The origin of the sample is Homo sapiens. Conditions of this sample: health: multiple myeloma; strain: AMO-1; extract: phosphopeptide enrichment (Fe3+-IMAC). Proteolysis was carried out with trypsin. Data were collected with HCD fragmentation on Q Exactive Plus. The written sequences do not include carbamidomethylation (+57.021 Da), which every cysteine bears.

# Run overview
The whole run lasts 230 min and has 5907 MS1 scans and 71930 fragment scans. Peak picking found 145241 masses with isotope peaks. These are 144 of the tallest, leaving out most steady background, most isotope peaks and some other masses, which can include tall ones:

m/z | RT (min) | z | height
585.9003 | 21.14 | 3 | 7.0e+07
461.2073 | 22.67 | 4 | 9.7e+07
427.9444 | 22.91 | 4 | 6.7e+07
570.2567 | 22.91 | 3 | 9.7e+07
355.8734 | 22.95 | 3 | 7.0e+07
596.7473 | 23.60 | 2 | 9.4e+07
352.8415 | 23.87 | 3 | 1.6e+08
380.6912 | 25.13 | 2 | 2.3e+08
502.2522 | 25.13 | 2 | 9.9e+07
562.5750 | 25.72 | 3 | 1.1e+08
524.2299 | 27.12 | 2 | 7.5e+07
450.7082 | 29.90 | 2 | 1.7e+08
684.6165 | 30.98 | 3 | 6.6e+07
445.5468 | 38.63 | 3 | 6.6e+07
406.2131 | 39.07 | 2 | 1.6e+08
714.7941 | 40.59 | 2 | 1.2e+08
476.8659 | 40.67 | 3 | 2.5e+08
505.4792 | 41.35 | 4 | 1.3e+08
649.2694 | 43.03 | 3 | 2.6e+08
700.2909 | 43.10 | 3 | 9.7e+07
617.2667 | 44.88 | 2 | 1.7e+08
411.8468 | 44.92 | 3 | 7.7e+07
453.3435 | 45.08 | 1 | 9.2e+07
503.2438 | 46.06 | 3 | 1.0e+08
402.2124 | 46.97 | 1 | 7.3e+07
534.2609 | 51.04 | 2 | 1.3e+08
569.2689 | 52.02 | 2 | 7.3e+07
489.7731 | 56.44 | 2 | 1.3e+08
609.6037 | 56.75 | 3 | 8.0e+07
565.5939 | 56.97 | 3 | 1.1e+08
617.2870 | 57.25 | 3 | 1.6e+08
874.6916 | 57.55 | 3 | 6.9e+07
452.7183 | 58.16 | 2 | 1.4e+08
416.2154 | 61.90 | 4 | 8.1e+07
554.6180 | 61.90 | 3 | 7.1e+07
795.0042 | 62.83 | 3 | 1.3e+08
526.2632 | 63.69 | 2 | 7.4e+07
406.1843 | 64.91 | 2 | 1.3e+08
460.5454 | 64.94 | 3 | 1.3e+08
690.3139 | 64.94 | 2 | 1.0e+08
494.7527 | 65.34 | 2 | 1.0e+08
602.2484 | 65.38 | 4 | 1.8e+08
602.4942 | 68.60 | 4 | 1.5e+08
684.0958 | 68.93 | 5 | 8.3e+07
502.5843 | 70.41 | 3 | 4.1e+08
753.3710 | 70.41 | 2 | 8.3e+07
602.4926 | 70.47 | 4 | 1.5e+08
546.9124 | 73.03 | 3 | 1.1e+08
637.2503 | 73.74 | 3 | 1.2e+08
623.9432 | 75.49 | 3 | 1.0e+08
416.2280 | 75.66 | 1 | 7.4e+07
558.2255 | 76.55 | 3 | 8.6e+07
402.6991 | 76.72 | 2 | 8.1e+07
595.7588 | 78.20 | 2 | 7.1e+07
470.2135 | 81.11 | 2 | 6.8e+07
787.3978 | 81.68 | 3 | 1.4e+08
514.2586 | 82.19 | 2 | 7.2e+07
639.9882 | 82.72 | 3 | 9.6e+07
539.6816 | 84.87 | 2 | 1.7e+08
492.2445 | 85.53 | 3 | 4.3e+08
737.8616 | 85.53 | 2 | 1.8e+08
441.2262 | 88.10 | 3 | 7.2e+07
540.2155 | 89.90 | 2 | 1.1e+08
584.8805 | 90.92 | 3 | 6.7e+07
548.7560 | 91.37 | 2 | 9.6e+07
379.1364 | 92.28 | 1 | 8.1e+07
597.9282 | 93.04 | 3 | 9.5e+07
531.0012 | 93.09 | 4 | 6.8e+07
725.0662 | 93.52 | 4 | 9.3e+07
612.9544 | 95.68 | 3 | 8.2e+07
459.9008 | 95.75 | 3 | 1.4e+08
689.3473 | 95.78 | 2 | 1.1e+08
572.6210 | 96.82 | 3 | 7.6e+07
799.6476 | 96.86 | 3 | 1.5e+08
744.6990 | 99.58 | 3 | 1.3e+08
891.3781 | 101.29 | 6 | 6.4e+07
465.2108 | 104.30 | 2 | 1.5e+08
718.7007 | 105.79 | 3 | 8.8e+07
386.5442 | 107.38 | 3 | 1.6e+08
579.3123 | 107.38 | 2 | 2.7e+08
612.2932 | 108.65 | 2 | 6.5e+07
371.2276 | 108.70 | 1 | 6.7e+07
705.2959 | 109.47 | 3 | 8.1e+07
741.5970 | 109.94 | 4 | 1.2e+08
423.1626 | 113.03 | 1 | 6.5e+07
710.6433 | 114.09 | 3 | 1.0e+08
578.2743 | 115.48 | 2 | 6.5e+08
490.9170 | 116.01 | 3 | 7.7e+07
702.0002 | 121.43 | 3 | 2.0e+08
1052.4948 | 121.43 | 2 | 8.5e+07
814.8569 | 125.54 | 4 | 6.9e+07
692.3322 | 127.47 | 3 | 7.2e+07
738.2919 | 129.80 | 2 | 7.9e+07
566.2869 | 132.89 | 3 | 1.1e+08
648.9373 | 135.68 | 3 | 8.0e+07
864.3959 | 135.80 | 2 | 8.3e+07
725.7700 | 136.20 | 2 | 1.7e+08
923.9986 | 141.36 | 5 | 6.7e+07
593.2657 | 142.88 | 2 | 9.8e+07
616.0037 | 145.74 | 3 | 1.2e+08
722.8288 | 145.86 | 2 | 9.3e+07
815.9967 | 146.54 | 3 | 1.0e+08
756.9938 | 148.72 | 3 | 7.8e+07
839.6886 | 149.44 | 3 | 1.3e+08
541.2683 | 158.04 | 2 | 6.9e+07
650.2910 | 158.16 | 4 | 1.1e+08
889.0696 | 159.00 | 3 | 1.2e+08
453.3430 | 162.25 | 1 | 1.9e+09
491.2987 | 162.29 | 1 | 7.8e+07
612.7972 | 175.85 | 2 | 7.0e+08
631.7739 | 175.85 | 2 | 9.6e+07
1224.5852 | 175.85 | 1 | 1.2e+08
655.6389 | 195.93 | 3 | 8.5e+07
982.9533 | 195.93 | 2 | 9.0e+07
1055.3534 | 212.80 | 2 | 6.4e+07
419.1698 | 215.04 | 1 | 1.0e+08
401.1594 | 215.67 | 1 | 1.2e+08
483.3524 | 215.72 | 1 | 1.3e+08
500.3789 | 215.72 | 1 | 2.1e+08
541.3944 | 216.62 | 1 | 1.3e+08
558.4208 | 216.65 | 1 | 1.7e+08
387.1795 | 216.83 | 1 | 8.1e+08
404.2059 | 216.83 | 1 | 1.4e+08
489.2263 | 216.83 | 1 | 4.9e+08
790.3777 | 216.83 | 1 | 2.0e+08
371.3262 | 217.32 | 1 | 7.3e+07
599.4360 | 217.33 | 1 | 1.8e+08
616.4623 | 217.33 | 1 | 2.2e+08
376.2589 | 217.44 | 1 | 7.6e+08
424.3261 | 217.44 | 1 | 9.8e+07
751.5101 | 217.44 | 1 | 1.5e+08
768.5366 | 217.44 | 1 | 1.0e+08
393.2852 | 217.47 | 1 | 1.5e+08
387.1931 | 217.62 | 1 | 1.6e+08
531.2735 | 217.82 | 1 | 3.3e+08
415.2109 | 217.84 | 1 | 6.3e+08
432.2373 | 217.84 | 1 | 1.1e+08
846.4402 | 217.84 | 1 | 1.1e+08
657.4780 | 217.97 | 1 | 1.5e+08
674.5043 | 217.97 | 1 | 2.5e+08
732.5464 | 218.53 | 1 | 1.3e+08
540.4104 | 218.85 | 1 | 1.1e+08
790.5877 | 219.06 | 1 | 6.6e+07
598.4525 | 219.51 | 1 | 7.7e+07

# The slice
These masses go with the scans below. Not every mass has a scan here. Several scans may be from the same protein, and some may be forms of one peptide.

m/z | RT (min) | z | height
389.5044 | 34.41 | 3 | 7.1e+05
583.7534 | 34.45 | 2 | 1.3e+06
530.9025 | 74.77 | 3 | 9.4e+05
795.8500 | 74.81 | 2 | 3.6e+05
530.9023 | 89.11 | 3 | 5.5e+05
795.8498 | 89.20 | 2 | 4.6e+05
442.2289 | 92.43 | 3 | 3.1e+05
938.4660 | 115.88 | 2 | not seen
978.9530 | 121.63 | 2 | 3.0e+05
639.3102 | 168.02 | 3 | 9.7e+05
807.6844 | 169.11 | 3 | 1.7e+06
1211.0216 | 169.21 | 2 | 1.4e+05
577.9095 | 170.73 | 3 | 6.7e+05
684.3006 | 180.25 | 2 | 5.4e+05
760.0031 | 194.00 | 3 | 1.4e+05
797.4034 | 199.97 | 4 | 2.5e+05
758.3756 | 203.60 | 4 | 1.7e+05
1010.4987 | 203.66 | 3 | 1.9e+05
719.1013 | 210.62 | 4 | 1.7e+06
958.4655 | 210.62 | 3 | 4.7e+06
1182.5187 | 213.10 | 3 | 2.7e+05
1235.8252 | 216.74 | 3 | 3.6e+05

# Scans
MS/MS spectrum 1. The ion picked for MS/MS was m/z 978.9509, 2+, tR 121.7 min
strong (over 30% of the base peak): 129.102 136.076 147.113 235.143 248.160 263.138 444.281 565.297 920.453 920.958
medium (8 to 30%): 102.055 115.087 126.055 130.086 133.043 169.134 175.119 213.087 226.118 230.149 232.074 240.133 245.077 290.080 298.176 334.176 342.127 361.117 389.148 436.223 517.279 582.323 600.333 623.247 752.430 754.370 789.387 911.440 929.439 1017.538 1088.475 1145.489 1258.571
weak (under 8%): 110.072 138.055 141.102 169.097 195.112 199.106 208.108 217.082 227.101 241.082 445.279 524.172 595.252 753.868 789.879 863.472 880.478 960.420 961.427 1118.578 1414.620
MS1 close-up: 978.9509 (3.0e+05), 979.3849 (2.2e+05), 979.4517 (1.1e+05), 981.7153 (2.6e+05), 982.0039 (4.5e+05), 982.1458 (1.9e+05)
Possible peptides:
1. VYACEVTHQGLSS[+79.9663]PVTK via the M+1 peak, high, 85%
2. VYACEVTHQGLS[+79.9663]SPVTK via the M+1 peak, very low, 10%
Source protein: Immunoglobulin kappa constant (IGKC, P01834) (or a close relative)
Peak labels (first sequence): {"147.113": "y1", "248.160": "y2", "444.281": "y4", "263.138": "b2", "334.176": "b3", "623.247": "b5", "960.420": "b8", "1088.475": "b9", "1145.489": "b10", "1258.571": "b11", "129.102": "y1-H2O", "130.086": "y1-NH3", "230.149": "y2-H2O", "600.333": "y6-H3PO4", "1414.620": "b13-H3PO4", "235.143": "a2", "595.252": "a5", "232.074": "internal-AC", "290.080": "internal-CE", "298.176": "internal-PVT", "361.117": "internal-ACE", "389.148": "internal-CEV", "102.055": "immonium E", "110.072": "immonium H", "133.043": "immonium C(cam)", "136.076": "immonium Y", "961.427": "b8 isotope"}

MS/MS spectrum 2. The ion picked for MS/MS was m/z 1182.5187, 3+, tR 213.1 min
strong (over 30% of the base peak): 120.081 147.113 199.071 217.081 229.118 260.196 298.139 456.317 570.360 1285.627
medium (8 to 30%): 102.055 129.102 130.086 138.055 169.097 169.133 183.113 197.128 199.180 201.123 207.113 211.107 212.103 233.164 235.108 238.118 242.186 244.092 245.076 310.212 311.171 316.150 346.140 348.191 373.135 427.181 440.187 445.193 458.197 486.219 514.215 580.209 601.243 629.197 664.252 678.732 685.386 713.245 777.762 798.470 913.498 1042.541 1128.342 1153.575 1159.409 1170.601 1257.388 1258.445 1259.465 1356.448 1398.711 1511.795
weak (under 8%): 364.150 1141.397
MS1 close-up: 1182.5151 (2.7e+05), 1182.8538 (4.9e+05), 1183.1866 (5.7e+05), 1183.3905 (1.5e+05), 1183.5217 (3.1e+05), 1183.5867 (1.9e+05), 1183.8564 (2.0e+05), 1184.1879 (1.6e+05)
Possible peptides:
1. TGGGGGASGS[+79.9663]DEDEVSEVESFILDQEDLDNPVLK, low, 60%
2. TGGGGGAS[+79.9663]GSDEDEVSEVESFILDQEDLDNPVLK, very low, 25%
Source protein: Ankyrin repeat and KH domain-containing protein 1 (ANKHD1, Q8IWZ3)
Peak labels (first sequence): {"147.113": "y1", "260.196": "y2", "456.317": "y4", "570.360": "y5", "685.386": "y6", "798.470": "y7", "913.498": "y8", "1042.541": "y9", "1170.601": "y10", "1285.627": "y11", "1398.711": "y12", "1511.795": "y13", "458.197": "b7", "1128.342": "b13", "1257.388": "b14", "1356.448": "b15", "129.102": "y1-H2O", "130.086": "y1-NH3", "242.186": "y2-H2O", "1153.575": "y10-NH3", "440.187": "b7-H2O", "1159.409": "b14-H3PO4", "169.133": "internal-PV-CO", "197.128": "internal-PV", "199.071": "internal-SE-H2O", "201.123": "internal-EV-CO", "207.113": "internal-SF-CO", "211.107": "internal-EV-H2O", "212.103": "internal-NP", "217.081": "internal-SE", "229.118": "internal-EV", "235.108": "internal-SF", "244.092": "internal-DQ", "245.076": "internal-DE", "298.139": "internal-EVS-H2O", "310.212": "internal-PVL", "311.171": "internal-NPV", "316.150": "internal-EVS", "346.140": "internal-ESF-H2O", "348.191": "internal-SFI", "364.150": "internal-ESF", "373.135": "internal-DQE", "445.193": "internal-EVSE", "486.219": "internal-LDQE", "102.055": "immonium E", "120.081": "immonium F"}

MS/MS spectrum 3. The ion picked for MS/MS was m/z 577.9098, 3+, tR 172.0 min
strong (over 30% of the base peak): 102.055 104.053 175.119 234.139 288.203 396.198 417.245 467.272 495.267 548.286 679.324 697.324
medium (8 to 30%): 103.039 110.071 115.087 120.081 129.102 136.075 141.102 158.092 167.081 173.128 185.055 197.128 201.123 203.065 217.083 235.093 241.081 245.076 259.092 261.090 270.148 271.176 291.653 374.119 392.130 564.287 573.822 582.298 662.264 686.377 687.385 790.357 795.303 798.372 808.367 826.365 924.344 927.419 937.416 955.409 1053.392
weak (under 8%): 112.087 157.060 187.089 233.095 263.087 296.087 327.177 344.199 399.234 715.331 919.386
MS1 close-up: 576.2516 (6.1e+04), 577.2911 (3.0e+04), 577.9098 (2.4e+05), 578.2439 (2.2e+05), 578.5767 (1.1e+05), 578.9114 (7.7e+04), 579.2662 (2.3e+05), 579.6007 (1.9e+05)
Possible peptides:
1. [+42.0106]-ARGS[+79.9663]VSDEEMMELR, very high, 99%
Source protein: Plastin-2 (LCP1, P13796)
Peak labels: {"175.119": "y1", "288.203": "y2", "417.245": "y3", "548.286": "y4", "679.324": "y5", "808.367": "y6", "937.416": "y7", "327.177": "b3", "795.303": "b7", "924.344": "b8", "1053.392": "b9", "158.092": "y1-NH3", "271.176": "y2-NH3", "399.234": "y3-H2O", "790.357": "y6-H2O", "396.198": "b4-H3PO4", "495.267": "b5-H3PO4", "582.298": "b6-H3PO4", "662.264": "b6-H2O", "291.653": "b6-H3PO4^2", "697.324": "b7-H3PO4", "826.365": "b8-H3PO4", "955.409": "b9-H3PO4", "185.055": "internal-SD-H2O", "203.065": "internal-SD", "217.083": "internal-DE-CO", "233.095": "internal-EM-CO", "235.093": "internal-MM-CO", "241.081": "internal-EE-H2O", "245.076": "internal-DE", "259.092": "internal-EE", "261.090": "internal-EM", "263.087": "internal-MM", "374.119": "internal-DEE", "392.130": "internal-EMM", "102.055": "immonium E", "104.053": "immonium M", "112.087": "immonium R-NH3"}

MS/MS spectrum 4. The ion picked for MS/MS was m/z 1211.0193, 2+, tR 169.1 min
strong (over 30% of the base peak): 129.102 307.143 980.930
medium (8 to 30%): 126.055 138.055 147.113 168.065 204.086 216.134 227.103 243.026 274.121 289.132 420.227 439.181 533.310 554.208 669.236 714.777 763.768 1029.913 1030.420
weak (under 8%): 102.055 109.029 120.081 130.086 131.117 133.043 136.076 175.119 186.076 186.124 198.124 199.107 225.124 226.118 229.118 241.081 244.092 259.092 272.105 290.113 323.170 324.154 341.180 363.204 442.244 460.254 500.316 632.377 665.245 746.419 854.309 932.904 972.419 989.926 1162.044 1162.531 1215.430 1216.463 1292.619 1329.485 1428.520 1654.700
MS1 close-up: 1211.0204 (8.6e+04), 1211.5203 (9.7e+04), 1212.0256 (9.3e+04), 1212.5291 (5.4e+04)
Possible peptides:
1. FSKPPEDDDANS[+79.9663]YENVLICK, high, 90%
Source protein: Linker for activation of T-cells family member 2 (LAT2, Q9GZY6)
Peak labels: {"147.113": "y1", "307.143": "y2", "420.227": "y3", "533.310": "y4", "632.377": "y5", "746.419": "y6", "1029.913": "y17^2", "363.204": "b3", "460.254": "b4", "129.102": "y1-H2O", "130.086": "y1-NH3", "289.132": "y2-H2O", "290.113": "y2-NH3", "1292.619": "y11-H3PO4", "980.930": "y17-H3PO4^2", "442.244": "b4-H2O", "324.154": "internal-PPE", "439.181": "internal-PPED", "554.208": "internal-PPEDD", "669.236": "internal-PPEDDD", "102.055": "immonium E", "120.081": "immonium F", "133.043": "immonium C(cam)", "136.076": "immonium Y", "1030.420": "y17^2 isotope"}

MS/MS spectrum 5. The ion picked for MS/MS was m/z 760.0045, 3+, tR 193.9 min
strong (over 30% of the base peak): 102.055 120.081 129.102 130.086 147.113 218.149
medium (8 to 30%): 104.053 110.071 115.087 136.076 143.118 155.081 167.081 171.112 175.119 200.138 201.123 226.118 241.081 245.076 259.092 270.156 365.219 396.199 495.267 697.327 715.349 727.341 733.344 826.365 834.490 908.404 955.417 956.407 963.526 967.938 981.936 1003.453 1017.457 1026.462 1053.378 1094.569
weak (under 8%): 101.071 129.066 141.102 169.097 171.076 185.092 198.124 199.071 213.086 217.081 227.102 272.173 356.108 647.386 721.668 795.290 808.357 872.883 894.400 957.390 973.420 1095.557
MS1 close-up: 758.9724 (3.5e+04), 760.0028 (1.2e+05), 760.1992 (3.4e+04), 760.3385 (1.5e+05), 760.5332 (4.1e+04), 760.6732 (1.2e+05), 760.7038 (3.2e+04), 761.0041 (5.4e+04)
Compared with scan 3, this peptide measures about 546.28 Da heavier. The peaks in common include scan 3's b7 and b9. Shifted by that mass: scan 3's y2 to 834.490 (y7 here), y3 to 963.526 (y8 here), y4 to 1094.569 (y9 here).
Possible peptides:
1. [+42.0106]-ARGS[+79.9663]VSDEEMMELREAFAK, high, 90%
2. [+42.0106]-ARGSVS[+79.9663]DEEMMELREAFAK, very low, 10%
Source protein: Plastin-2 (LCP1, P13796)
Peak labels (first sequence): {"147.113": "y1", "218.149": "y2", "365.219": "y3", "834.490": "y7", "963.526": "y8", "1094.569": "y9", "270.156": "b2", "795.290": "b7", "1053.378": "b9", "957.390": "b16^2", "129.102": "y1-H2O", "130.086": "y1-NH3", "200.138": "y2-H2O", "201.123": "y2-NH3", "733.344": "y12-H2O^2", "396.199": "b4-H3PO4", "495.267": "b5-H3PO4", "697.327": "b7-H3PO4", "826.365": "b8-H3PO4", "955.417": "b9-H3PO4", "808.357": "b14-H3PO4^2", "872.883": "b15-H3PO4^2", "908.404": "b16-H3PO4^2", "981.936": "b17-H3PO4^2", "1017.457": "b18-H3PO4^2", "727.341": "parent-H3PO4^3", "217.081": "internal-DE-CO", "241.081": "internal-EE-H2O", "245.076": "internal-DE", "259.092": "internal-EE", "102.055": "immonium E", "104.053": "immonium M", "120.081": "immonium F"}

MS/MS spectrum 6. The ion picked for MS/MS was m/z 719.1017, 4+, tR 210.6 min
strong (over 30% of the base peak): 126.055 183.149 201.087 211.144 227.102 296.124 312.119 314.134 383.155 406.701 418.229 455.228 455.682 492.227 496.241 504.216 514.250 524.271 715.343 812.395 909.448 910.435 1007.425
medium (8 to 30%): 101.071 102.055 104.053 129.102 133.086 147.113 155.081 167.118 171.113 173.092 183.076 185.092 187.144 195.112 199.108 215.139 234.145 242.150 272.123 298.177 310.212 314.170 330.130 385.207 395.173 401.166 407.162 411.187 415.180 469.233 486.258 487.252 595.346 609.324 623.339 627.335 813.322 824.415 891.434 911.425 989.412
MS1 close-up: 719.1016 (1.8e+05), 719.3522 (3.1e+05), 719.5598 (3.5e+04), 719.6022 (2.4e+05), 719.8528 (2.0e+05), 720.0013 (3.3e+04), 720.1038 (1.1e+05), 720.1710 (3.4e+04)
Possible peptides:
1. EAEALLQSMGLTPESPIVPPPMS[+79.9663]PSSK, high, 90%
Source protein: Isoform 2B of Cytoplasmic dynein 1 intermediate chain 2 (DYNC1I2, Q13409-2)
Peak labels: {"147.113": "y1", "234.145": "y2", "418.229": "y4", "813.322": "y7", "407.162": "y7^2", "1007.425": "y9", "504.216": "y9^2", "201.087": "b2", "330.130": "b3", "401.166": "b4", "514.250": "b5", "627.335": "b6", "129.102": "y1-H2O", "487.252": "y5-H3PO4", "715.343": "y7-H3PO4", "812.395": "y8-H3PO4", "406.701": "y8-H3PO4^2", "909.448": "y9-H3PO4", "989.412": "y9-H2O", "455.228": "y9-H3PO4^2", "183.076": "b2-H2O", "312.119": "b3-H2O", "383.155": "b4-H2O", "496.241": "b5-H2O", "609.324": "b6-H2O", "824.415": "b8-H2O", "102.055": "a1", "173.092": "a2", "486.258": "a5", "167.118": "internal-PP-CO", "171.113": "internal-GL", "183.149": "internal-PI-CO", "185.092": "internal-SP", "187.144": "internal-LT-CO", "195.112": "internal-PP", "199.108": "internal-TP", "211.144": "internal-PI", "215.139": "internal-LT", "227.102": "internal-PE", "242.150": "internal-LQ", "272.123": "internal-AEA", "296.124": "internal-PES-H2O", "298.177": "internal-SPI", "310.212": "internal-PIV", "314.134": "internal-PES", "314.170": "internal-EAL", "385.207": "internal-AEAL", "411.187": "internal-PESP", "415.180": "internal-TPES", "524.271": "internal-PESPI", "623.339": "internal-PESPIV", "101.071": "immonium Q", "104.053": "immonium M"}

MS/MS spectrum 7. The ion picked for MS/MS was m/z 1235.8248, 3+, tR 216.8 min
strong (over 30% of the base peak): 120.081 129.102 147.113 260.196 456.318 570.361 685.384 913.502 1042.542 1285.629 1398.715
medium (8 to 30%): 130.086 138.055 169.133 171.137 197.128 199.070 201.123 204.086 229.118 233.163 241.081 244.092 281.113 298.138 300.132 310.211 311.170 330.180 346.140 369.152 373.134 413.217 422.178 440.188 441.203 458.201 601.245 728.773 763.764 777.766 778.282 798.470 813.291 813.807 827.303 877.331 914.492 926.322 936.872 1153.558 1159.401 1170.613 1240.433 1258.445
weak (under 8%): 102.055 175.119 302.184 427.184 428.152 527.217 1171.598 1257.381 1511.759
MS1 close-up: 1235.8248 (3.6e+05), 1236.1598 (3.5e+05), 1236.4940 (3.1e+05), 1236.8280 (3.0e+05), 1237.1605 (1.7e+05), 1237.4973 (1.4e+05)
Possible peptides:
1. TGGGGGASGS[+79.9663]DEDEVS[+79.9663]EVES[+79.9663]FILDQEDLDNPVLK, moderate, 70%
2. TGGGGGAS[+79.9663]GSDEDEVS[+79.9663]EVES[+79.9663]FILDQEDLDNPVLK, very low, 15%
Source protein: Ankyrin repeat and KH domain-containing protein 1 (ANKHD1, Q8IWZ3), if the peptide is right
Peak labels (first sequence): {"147.113": "y1", "260.196": "y2", "456.318": "y4", "570.361": "y5", "685.384": "y6", "798.470": "y7", "913.502": "y8", "1042.542": "y9", "1170.613": "y10", "1285.629": "y11", "1398.715": "y12", "458.201": "b7", "1257.381": "b14", "129.102": "y1-H2O", "130.086": "y1-NH3", "1153.558": "y10-NH3", "369.152": "b6-H2O", "440.188": "b7-H2O", "527.217": "b8-H2O", "1159.401": "b14-H3PO4", "169.133": "internal-PV-CO", "197.128": "internal-PV", "201.123": "internal-EV-CO", "229.118": "internal-EV", "244.092": "internal-DQ", "310.211": "internal-PVL", "311.170": "internal-NPV", "373.134": "internal-DQE", "102.055": "immonium E", "120.081": "immonium F"}

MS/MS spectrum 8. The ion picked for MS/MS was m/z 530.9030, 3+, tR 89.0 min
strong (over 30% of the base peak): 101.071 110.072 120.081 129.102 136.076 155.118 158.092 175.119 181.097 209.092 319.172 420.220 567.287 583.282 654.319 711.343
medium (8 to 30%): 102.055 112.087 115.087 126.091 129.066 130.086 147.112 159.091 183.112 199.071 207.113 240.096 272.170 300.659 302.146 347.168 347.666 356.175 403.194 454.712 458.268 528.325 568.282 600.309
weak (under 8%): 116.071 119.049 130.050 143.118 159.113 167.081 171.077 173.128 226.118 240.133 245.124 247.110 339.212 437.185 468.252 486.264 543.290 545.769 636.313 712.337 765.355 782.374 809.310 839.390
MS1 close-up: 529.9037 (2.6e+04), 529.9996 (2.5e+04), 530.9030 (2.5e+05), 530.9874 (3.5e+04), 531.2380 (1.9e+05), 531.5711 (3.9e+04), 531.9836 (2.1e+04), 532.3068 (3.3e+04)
Possible peptides:
1. S[+79.9663]LREDQQSFTGSR, very high, 99%
Source protein: Linker for activation of T-cells family member 2 (LAT2, Q9GZY6)
Peak labels: {"175.119": "y1", "319.172": "y3", "420.220": "y4", "567.287": "y5", "654.319": "y6", "782.374": "y7", "712.337": "y12^2", "437.185": "b3", "809.310": "b6", "158.092": "y1-NH3", "245.124": "y2-NH3", "302.146": "y3-NH3", "403.194": "y4-NH3", "636.313": "y6-H2O", "765.355": "y7-NH3", "183.112": "b2-H3PO4", "339.212": "b3-H3PO4", "468.252": "b4-H3PO4", "583.282": "b5-H3PO4", "711.343": "b6-H3PO4", "356.175": "b6-H3PO4^2", "839.390": "b7-H3PO4", "101.071": "immonium Q", "102.055": "immonium E", "112.087": "immonium R-NH3", "120.081": "immonium F"}

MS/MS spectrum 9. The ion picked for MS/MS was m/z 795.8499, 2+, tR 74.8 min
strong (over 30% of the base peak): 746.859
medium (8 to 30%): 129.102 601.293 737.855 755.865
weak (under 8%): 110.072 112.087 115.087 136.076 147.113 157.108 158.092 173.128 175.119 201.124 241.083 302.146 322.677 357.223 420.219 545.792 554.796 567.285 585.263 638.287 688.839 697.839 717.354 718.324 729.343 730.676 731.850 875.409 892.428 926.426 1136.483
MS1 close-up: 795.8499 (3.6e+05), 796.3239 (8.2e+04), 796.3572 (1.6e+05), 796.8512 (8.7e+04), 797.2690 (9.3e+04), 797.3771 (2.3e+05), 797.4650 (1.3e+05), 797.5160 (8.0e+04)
The same neutral mass as scan 8, in a different charge state, but 14 min earlier. A modification may sit on another residue here, which would move the fragments between the two sites. The peaks in common include that scan's y1, y4 and y5.
Possible peptides:
1. SLREDQQS[+79.9663]FTGSR, very high, 99%
Source protein: Linker for activation of T-cells family member 2 (LAT2, Q9GZY6)
Peak labels: {"175.119": "y1", "420.219": "y4", "567.285": "y5", "201.124": "b2", "357.223": "b3", "601.293": "b5", "729.343": "b6", "157.108": "y1-H2O", "158.092": "y1-NH3", "302.146": "y3-NH3", "892.428": "y8-H3PO4", "1136.483": "y10-H3PO4", "926.426": "b8-H3PO4", "173.128": "a2", "746.859": "parent-H3PO4^2", "112.087": "immonium R-NH3"}

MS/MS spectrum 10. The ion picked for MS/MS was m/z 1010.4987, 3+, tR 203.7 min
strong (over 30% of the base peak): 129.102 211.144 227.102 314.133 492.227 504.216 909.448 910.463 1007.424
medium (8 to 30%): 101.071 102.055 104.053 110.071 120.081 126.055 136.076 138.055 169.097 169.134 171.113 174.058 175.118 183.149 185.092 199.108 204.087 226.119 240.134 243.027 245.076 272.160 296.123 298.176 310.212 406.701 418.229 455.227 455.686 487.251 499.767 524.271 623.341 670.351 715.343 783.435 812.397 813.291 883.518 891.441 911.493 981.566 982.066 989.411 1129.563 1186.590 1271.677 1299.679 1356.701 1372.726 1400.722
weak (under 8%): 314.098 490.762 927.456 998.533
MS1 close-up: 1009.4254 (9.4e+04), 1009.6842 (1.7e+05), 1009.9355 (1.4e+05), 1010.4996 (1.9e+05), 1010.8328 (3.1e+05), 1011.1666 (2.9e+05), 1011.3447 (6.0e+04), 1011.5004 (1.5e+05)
Relative to scan 6, this peptide measures about 156.10 Da heavier. Recurring here: that scan's y4, y9 and y9^2. Moved by the same mass: scan 6's b5 to 670.351 (b6 here), b6 to 783.435 (b7 here).
Possible peptides:
1. REAEALLQSMGLTPESPIVPPPMS[+79.9663]PSSK, high, 90%
Source protein: Isoform 2B of Cytoplasmic dynein 1 intermediate chain 2 (DYNC1I2, Q13409-2)
Peak labels: {"418.229": "y4", "455.686": "y8^2", "1007.424": "y9", "504.216": "y9^2", "670.351": "b6", "783.435": "b7", "911.493": "b8", "998.533": "b9", "499.767": "b9^2", "1129.563": "b10", "1186.590": "b11", "1299.679": "b12", "1400.722": "b13", "129.102": "y1-H2O", "487.251": "y5-H3PO4", "715.343": "y7-H3PO4", "812.397": "y8-H3PO4", "406.701": "y8-H3PO4^2", "909.448": "y9-H3PO4", "989.411": "y9-H2O", "455.227": "y9-H3PO4^2", "490.762": "b9-H2O^2", "1271.677": "a12", "1372.726": "a13", "171.113": "internal-GL", "183.149": "internal-PI-CO", "185.092": "internal-SP", "199.108": "internal-TP", "211.144": "internal-PI", "227.102": "internal-PE", "272.160": "internal-GLT", "296.123": "internal-PES-H2O", "298.176": "internal-SPI", "310.212": "internal-PIV", "314.133": "internal-PES", "524.271": "internal-PESPI", "623.341": "internal-PESPIV", "101.071": "immonium Q", "102.055": "immonium E", "104.053": "immonium M"}

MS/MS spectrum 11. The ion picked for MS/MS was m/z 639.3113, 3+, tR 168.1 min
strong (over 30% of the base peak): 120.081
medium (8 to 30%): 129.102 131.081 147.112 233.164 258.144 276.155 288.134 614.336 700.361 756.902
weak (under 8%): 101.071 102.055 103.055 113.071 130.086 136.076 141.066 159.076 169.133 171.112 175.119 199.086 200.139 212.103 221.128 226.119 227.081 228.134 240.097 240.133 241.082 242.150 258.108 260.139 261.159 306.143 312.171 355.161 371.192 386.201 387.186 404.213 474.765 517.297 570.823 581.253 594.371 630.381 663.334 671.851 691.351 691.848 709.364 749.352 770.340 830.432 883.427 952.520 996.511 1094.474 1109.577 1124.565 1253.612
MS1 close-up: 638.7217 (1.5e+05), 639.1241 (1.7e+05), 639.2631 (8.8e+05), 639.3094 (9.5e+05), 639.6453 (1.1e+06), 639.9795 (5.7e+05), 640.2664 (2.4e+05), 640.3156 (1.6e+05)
Possible peptides:
1. GTFLGDSGS[+79.9663]REVLLQEK, high, 85%
2. GTFLGDS[+79.9663]GSREVLLQEK, very low, 15%
Source protein: Isoform 3 of G-protein coupled receptor family C group 5 member D (GPRC5D, Q9NZD1-3)
Peak labels (first sequence): {"147.112": "y1", "276.155": "y2", "404.213": "y3", "517.297": "y4", "630.381": "y5", "749.352": "y13^2", "159.076": "b2", "306.143": "b3", "129.102": "y1-H2O", "130.086": "y1-NH3", "258.144": "y2-H2O", "386.201": "y3-H2O", "387.186": "y3-NH3", "570.823": "y10-H3PO4^2", "614.336": "y11-H3PO4^2", "671.851": "y12-H3PO4^2", "700.361": "y13-H3PO4^2", "756.902": "y14-H3PO4^2", "830.432": "y15-H3PO4^2", "141.066": "b2-H2O", "288.134": "b3-H2O", "131.081": "a2", "171.112": "internal-LG", "233.164": "internal-FL-CO", "240.097": "internal-QE-H2O", "242.150": "internal-LQ", "258.108": "internal-QE", "261.159": "internal-FL", "371.192": "internal-LQE", "101.071": "immonium Q", "102.055": "immonium E", "120.081": "immonium F"}

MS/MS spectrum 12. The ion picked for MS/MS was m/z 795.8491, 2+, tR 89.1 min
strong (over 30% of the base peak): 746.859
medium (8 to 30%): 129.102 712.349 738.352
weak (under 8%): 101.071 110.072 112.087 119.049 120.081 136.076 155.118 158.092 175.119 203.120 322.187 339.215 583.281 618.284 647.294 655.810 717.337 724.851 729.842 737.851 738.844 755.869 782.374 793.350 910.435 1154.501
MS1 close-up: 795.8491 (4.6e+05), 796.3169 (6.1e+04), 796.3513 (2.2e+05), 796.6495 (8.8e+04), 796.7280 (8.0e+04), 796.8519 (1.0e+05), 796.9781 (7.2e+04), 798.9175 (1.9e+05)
The same neutral mass as scan 8, at another charge and at about the same time. Shared peaks include that scan's y1, y7 and y12^2.
Possible peptides:
1. S[+79.9663]LREDQQSFTGSR, very high, 99%
Source protein: Linker for activation of T-cells family member 2 (LAT2, Q9GZY6)
Peak labels: {"175.119": "y1", "782.374": "y7", "910.435": "y8", "1154.501": "y10", "655.810": "y11^2", "712.349": "y12^2", "158.092": "y1-NH3", "647.294": "y11-NH3^2", "339.215": "b3-H3PO4", "583.281": "b5-H3PO4", "746.859": "parent-H3PO4^2", "101.071": "immonium Q", "112.087": "immonium R-NH3", "120.081": "immonium F"}

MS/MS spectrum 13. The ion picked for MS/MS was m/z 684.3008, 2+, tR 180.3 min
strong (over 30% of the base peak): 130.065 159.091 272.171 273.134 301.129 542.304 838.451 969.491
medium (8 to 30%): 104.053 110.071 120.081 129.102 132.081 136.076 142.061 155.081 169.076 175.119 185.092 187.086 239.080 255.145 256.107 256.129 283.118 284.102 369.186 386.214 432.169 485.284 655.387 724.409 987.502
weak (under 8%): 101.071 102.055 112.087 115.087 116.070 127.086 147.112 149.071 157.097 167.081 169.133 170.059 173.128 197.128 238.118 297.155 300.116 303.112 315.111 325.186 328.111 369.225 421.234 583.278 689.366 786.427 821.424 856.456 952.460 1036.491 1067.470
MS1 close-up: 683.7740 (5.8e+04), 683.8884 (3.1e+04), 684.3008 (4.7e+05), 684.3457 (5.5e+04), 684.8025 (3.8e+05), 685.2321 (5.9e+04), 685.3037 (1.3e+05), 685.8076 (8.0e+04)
Possible peptides:
1. NWMNS[+79.9663]LGVNPR, very high, 99%
Source protein: Plastin-2 (LCP1, P13796)
Peak labels: {"175.119": "y1", "272.171": "y2", "386.214": "y3", "485.284": "y4", "542.304": "y5", "655.387": "y6", "1067.470": "y9", "301.129": "b2", "432.169": "b3", "255.145": "y2-NH3", "369.186": "y3-NH3", "724.409": "y7-H3PO4", "838.451": "y8-H3PO4", "969.491": "y9-H3PO4", "283.118": "b2-H2O", "284.102": "b2-NH3", "273.134": "a2", "129.102": "internal-GV-CO", "157.097": "internal-GV", "104.053": "immonium M", "112.087": "immonium R-NH3", "159.091": "immonium W"}

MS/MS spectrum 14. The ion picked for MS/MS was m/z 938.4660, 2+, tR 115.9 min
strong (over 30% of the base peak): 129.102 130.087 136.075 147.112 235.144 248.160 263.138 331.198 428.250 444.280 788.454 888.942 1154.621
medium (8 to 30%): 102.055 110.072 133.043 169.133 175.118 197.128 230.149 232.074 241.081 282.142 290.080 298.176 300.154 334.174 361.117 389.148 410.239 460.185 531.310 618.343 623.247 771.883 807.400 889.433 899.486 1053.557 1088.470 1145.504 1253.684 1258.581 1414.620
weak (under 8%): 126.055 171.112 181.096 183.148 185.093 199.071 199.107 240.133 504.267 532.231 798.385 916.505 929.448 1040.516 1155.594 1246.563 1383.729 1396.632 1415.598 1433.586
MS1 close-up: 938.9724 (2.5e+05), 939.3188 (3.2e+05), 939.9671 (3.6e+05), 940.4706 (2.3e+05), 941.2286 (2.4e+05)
Possible peptides:
1. VYACEVTHQGLSSPVTK, very high, 99%
Source protein: Immunoglobulin kappa constant (IGKC, P01834) (or a close relative)
Peak labels: {"147.112": "y1", "248.160": "y2", "444.280": "y4", "531.310": "y5", "618.343": "y6", "788.454": "y8", "916.505": "y9", "1053.557": "y10", "1154.621": "y11", "1253.684": "y12", "771.883": "y14^2", "807.400": "y15^2", "888.942": "y16^2", "263.138": "b2", "334.174": "b3", "623.247": "b5", "1088.470": "b9", "1145.504": "b10", "1258.581": "b11", "129.102": "y1-H2O", "130.087": "y1-NH3", "230.149": "y2-H2O", "899.486": "y9-NH3", "798.385": "y15-H2O^2", "1414.620": "b13-H2O", "1415.598": "b13-NH3", "235.144": "a2", "929.448": "parent-H2O^2", "169.133": "internal-PV-CO", "171.112": "internal-GL", "185.093": "internal-SP", "197.128": "internal-PV", "232.074": "internal-AC", "290.080": "internal-CE", "298.176": "internal-PVT", "361.117": "internal-ACE", "389.148": "internal-CEV", "460.185": "internal-ACEV", "102.055": "immonium E", "110.072": "immonium H", "133.043": "immonium C(cam)", "136.075": "immonium Y"}

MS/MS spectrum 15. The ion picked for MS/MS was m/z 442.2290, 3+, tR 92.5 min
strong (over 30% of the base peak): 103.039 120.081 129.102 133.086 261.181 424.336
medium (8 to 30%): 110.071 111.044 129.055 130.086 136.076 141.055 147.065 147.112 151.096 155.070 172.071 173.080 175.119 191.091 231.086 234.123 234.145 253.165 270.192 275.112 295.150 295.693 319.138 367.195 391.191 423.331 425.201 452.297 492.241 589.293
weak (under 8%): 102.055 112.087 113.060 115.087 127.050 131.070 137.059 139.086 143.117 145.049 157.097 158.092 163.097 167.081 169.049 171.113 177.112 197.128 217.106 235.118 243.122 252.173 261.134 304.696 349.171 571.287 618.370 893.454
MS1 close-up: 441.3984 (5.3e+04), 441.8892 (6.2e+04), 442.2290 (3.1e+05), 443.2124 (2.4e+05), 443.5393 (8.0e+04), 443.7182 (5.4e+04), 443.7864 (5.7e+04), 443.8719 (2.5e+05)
Possible peptides:
1. IGNFSTDIKDSK, moderate, 70%
Source protein: Plastin-2 (LCP1, P13796), if the peptide is right
Peak labels: {"147.112": "y1", "234.145": "y2", "349.171": "y3", "893.454": "y8", "171.113": "b2", "129.102": "y1-H2O", "130.086": "y1-NH3", "143.117": "a2", "120.081": "immonium F"}

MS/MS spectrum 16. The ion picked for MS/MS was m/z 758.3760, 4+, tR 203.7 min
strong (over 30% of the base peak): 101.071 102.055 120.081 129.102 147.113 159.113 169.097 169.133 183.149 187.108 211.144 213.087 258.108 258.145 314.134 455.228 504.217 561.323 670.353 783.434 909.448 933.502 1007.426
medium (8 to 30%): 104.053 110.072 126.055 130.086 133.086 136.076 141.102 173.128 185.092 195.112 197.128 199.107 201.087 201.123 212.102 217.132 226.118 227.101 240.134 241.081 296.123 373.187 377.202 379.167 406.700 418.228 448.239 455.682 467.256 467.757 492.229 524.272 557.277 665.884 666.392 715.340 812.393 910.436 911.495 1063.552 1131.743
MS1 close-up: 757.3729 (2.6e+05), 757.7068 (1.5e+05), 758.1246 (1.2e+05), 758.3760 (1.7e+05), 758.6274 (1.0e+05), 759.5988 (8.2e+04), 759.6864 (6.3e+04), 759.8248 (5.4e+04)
Possible peptides:
1. REAEALLQSMGLTPESPIVPPPMS[+79.9663]PSSK via the M+1 peak, high, 90%
Source protein: Isoform 2B of Cytoplasmic dynein 1 intermediate chain 2 (DYNC1I2, Q13409-2)
Peak labels: {"147.113": "y1", "418.228": "y4", "1007.426": "y9", "504.217": "y9^2", "670.353": "b6", "783.434": "b7", "911.495": "b8", "129.102": "y1-H2O", "130.086": "y1-NH3", "715.340": "y7-H3PO4", "812.393": "y8-H3PO4", "406.700": "y8-H3PO4^2", "909.448": "y9-H3PO4", "455.228": "y9-H3PO4^2", "296.123": "internal-PES-H2O", "314.134": "internal-PES", "524.272": "internal-PESPI", "101.071": "immonium Q", "102.055": "immonium E", "104.053": "immonium M"}

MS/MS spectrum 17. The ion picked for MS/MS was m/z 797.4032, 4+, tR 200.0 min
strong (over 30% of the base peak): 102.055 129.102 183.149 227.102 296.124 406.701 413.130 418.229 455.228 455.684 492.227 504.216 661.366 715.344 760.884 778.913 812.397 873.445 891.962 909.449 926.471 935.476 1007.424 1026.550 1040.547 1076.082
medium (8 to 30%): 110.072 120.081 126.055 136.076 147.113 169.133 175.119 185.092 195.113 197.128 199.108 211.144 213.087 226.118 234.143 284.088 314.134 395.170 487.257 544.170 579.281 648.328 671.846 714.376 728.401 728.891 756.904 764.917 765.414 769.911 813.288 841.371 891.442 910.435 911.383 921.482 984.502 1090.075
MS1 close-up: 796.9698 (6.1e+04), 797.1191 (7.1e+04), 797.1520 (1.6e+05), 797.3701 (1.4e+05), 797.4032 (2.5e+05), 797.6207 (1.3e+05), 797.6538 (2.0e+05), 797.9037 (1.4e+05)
Possible peptides:
1. RREAEALLQSMGLTPESPIVPPPMS[+79.9663]PSSK via the M+1 peak, high, 90%
Source protein: Isoform 2B of Cytoplasmic dynein 1 intermediate chain 2 (DYNC1I2, Q13409-2)
Peak labels: {"147.113": "y1", "234.143": "y2", "418.229": "y4", "1007.424": "y9", "504.216": "y9^2", "671.846": "b12^2", "778.913": "b14^2", "891.962": "b16^2", "935.476": "b17^2", "1040.547": "b19^2", "1090.075": "b20^2", "129.102": "y1-H2O", "715.344": "y7-H3PO4", "812.397": "y8-H3PO4", "406.701": "y8-H3PO4^2", "909.449": "y9-H3PO4", "455.228": "y9-H3PO4^2", "769.911": "b14-H2O^2", "926.471": "b17-H2O^2", "169.133": "internal-VP-CO", "183.149": "internal-PI-CO", "185.092": "internal-SP", "195.113": "internal-PP", "197.128": "internal-VP", "199.108": "internal-TP", "211.144": "internal-PI", "227.102": "internal-PE", "296.124": "internal-PES-H2O", "314.134": "internal-PES", "102.055": "immonium E"}

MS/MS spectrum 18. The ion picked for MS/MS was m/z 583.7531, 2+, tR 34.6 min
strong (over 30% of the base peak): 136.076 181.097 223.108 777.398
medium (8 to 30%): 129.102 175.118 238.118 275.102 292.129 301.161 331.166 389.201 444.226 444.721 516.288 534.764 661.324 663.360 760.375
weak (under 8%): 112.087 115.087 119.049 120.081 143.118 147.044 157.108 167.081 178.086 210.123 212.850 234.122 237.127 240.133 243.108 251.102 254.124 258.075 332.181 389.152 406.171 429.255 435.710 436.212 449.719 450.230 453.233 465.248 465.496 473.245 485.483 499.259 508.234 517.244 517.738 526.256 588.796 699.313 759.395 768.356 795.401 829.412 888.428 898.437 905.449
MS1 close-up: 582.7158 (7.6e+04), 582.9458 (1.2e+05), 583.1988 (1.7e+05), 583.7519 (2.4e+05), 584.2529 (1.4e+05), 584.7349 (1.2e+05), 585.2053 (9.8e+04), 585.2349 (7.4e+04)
Possible peptides:
1. YQNFSKGS[+79.9663]R, high, 95%
Source protein: Linker for activation of T-cells family member 2 (LAT2, Q9GZY6)
Peak labels: {"175.118": "y1", "292.129": "b2", "406.171": "b3", "768.356": "b6", "157.108": "y1-H2O", "301.161": "y3-H3PO4", "429.255": "y4-H3PO4", "516.288": "y5-H3PO4", "663.360": "y6-H3PO4", "332.181": "y6-H3PO4^2", "777.398": "y7-H3PO4", "389.201": "y7-H3PO4^2", "905.449": "y8-H3PO4", "453.233": "y8-H3PO4^2", "275.102": "b2-NH3", "389.152": "b3-NH3", "534.764": "parent-H3PO4^2", "243.108": "internal-QN", "112.087": "immonium R-NH3", "120.081": "immonium F", "136.076": "immonium Y"}

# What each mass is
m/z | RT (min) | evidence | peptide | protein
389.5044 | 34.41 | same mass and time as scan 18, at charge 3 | YQNFSKGS[+79.9663]R | LAT2
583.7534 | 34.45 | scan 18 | YQNFSKGS[+79.9663]R | LAT2
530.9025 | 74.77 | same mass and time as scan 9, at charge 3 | SLREDQQS[+79.9663]FTGSR | LAT2
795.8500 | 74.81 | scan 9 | SLREDQQS[+79.9663]FTGSR | LAT2
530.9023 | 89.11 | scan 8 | S[+79.9663]LREDQQSFTGSR | LAT2
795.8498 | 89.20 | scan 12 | S[+79.9663]LREDQQSFTGSR | LAT2
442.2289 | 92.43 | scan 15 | IGNFSTDIKDSK (uncertain) | LCP1, if the peptide is right
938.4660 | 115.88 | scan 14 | VYACEVTHQGLSSPVTK | IGKC (or a close relative)
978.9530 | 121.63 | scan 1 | VYACEVTHQGLSS[+79.9663]PVTK via the M+1 peak (site uncertain) | IGKC (or a close relative)
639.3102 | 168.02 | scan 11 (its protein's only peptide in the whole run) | GTFLGDSGS[+79.9663]REVLLQEK (site uncertain) | GPRC5D (rests on one peptide)
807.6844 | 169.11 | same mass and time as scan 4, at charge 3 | FSKPPEDDDANS[+79.9663]YENVLICK | LAT2
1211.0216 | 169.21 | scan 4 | FSKPPEDDDANS[+79.9663]YENVLICK | LAT2
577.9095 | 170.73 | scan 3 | [+42.0106]-ARGS[+79.9663]VSDEEMMELR | LCP1
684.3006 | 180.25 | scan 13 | NWMNS[+79.9663]LGVNPR | LCP1
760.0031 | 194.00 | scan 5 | [+42.0106]-ARGS[+79.9663]VSDEEMMELREAFAK (site uncertain) | LCP1
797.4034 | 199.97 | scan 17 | RREAEALLQSMGLTPESPIVPPPMS[+79.9663]PSSK via the M+1 peak | DYNC1I2
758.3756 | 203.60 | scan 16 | REAEALLQSMGLTPESPIVPPPMS[+79.9663]PSSK via the M+1 peak | DYNC1I2
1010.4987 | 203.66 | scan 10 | REAEALLQSMGLTPESPIVPPPMS[+79.9663]PSSK | DYNC1I2
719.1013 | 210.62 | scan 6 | EAEALLQSMGLTPESPIVPPPMS[+79.9663]PSSK | DYNC1I2
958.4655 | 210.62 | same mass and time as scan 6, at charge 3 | EAEALLQSMGLTPESPIVPPPMS[+79.9663]PSSK | DYNC1I2
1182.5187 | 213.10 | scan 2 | TGGGGGASGS[+79.9663]DEDEVSEVESFILDQEDLDNPVLK (site uncertain) | ANKHD1
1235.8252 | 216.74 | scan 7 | TGGGGGASGS[+79.9663]DEDEVS[+79.9663]EVES[+79.9663]FILDQEDLDNPVLK (uncertain) | ANKHD1, if the peptide is right

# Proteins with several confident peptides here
- Scans 3, 5 and 13: 3 peptides of Plastin-2 (LCP1, P13796). These scans cover residues 2-20 and 402-412 of its 627 residues. Scan 15 may belong here too.
- Scans 4, 8, 9, 12 and 18: 3 peptides of Linker for activation of T-cells family member 2 (LAT2, Q9GZY6). These scans cover residues 44-56, 95-103 and 124-143 of its 243 residues.
- Scans 6, 10, 16 and 17: 3 peptides of Isoform 2B of Cytoplasmic dynein 1 intermediate chain 2 (DYNC1I2, Q13409-2). These scans cover residues 57-85 of its 632 residues.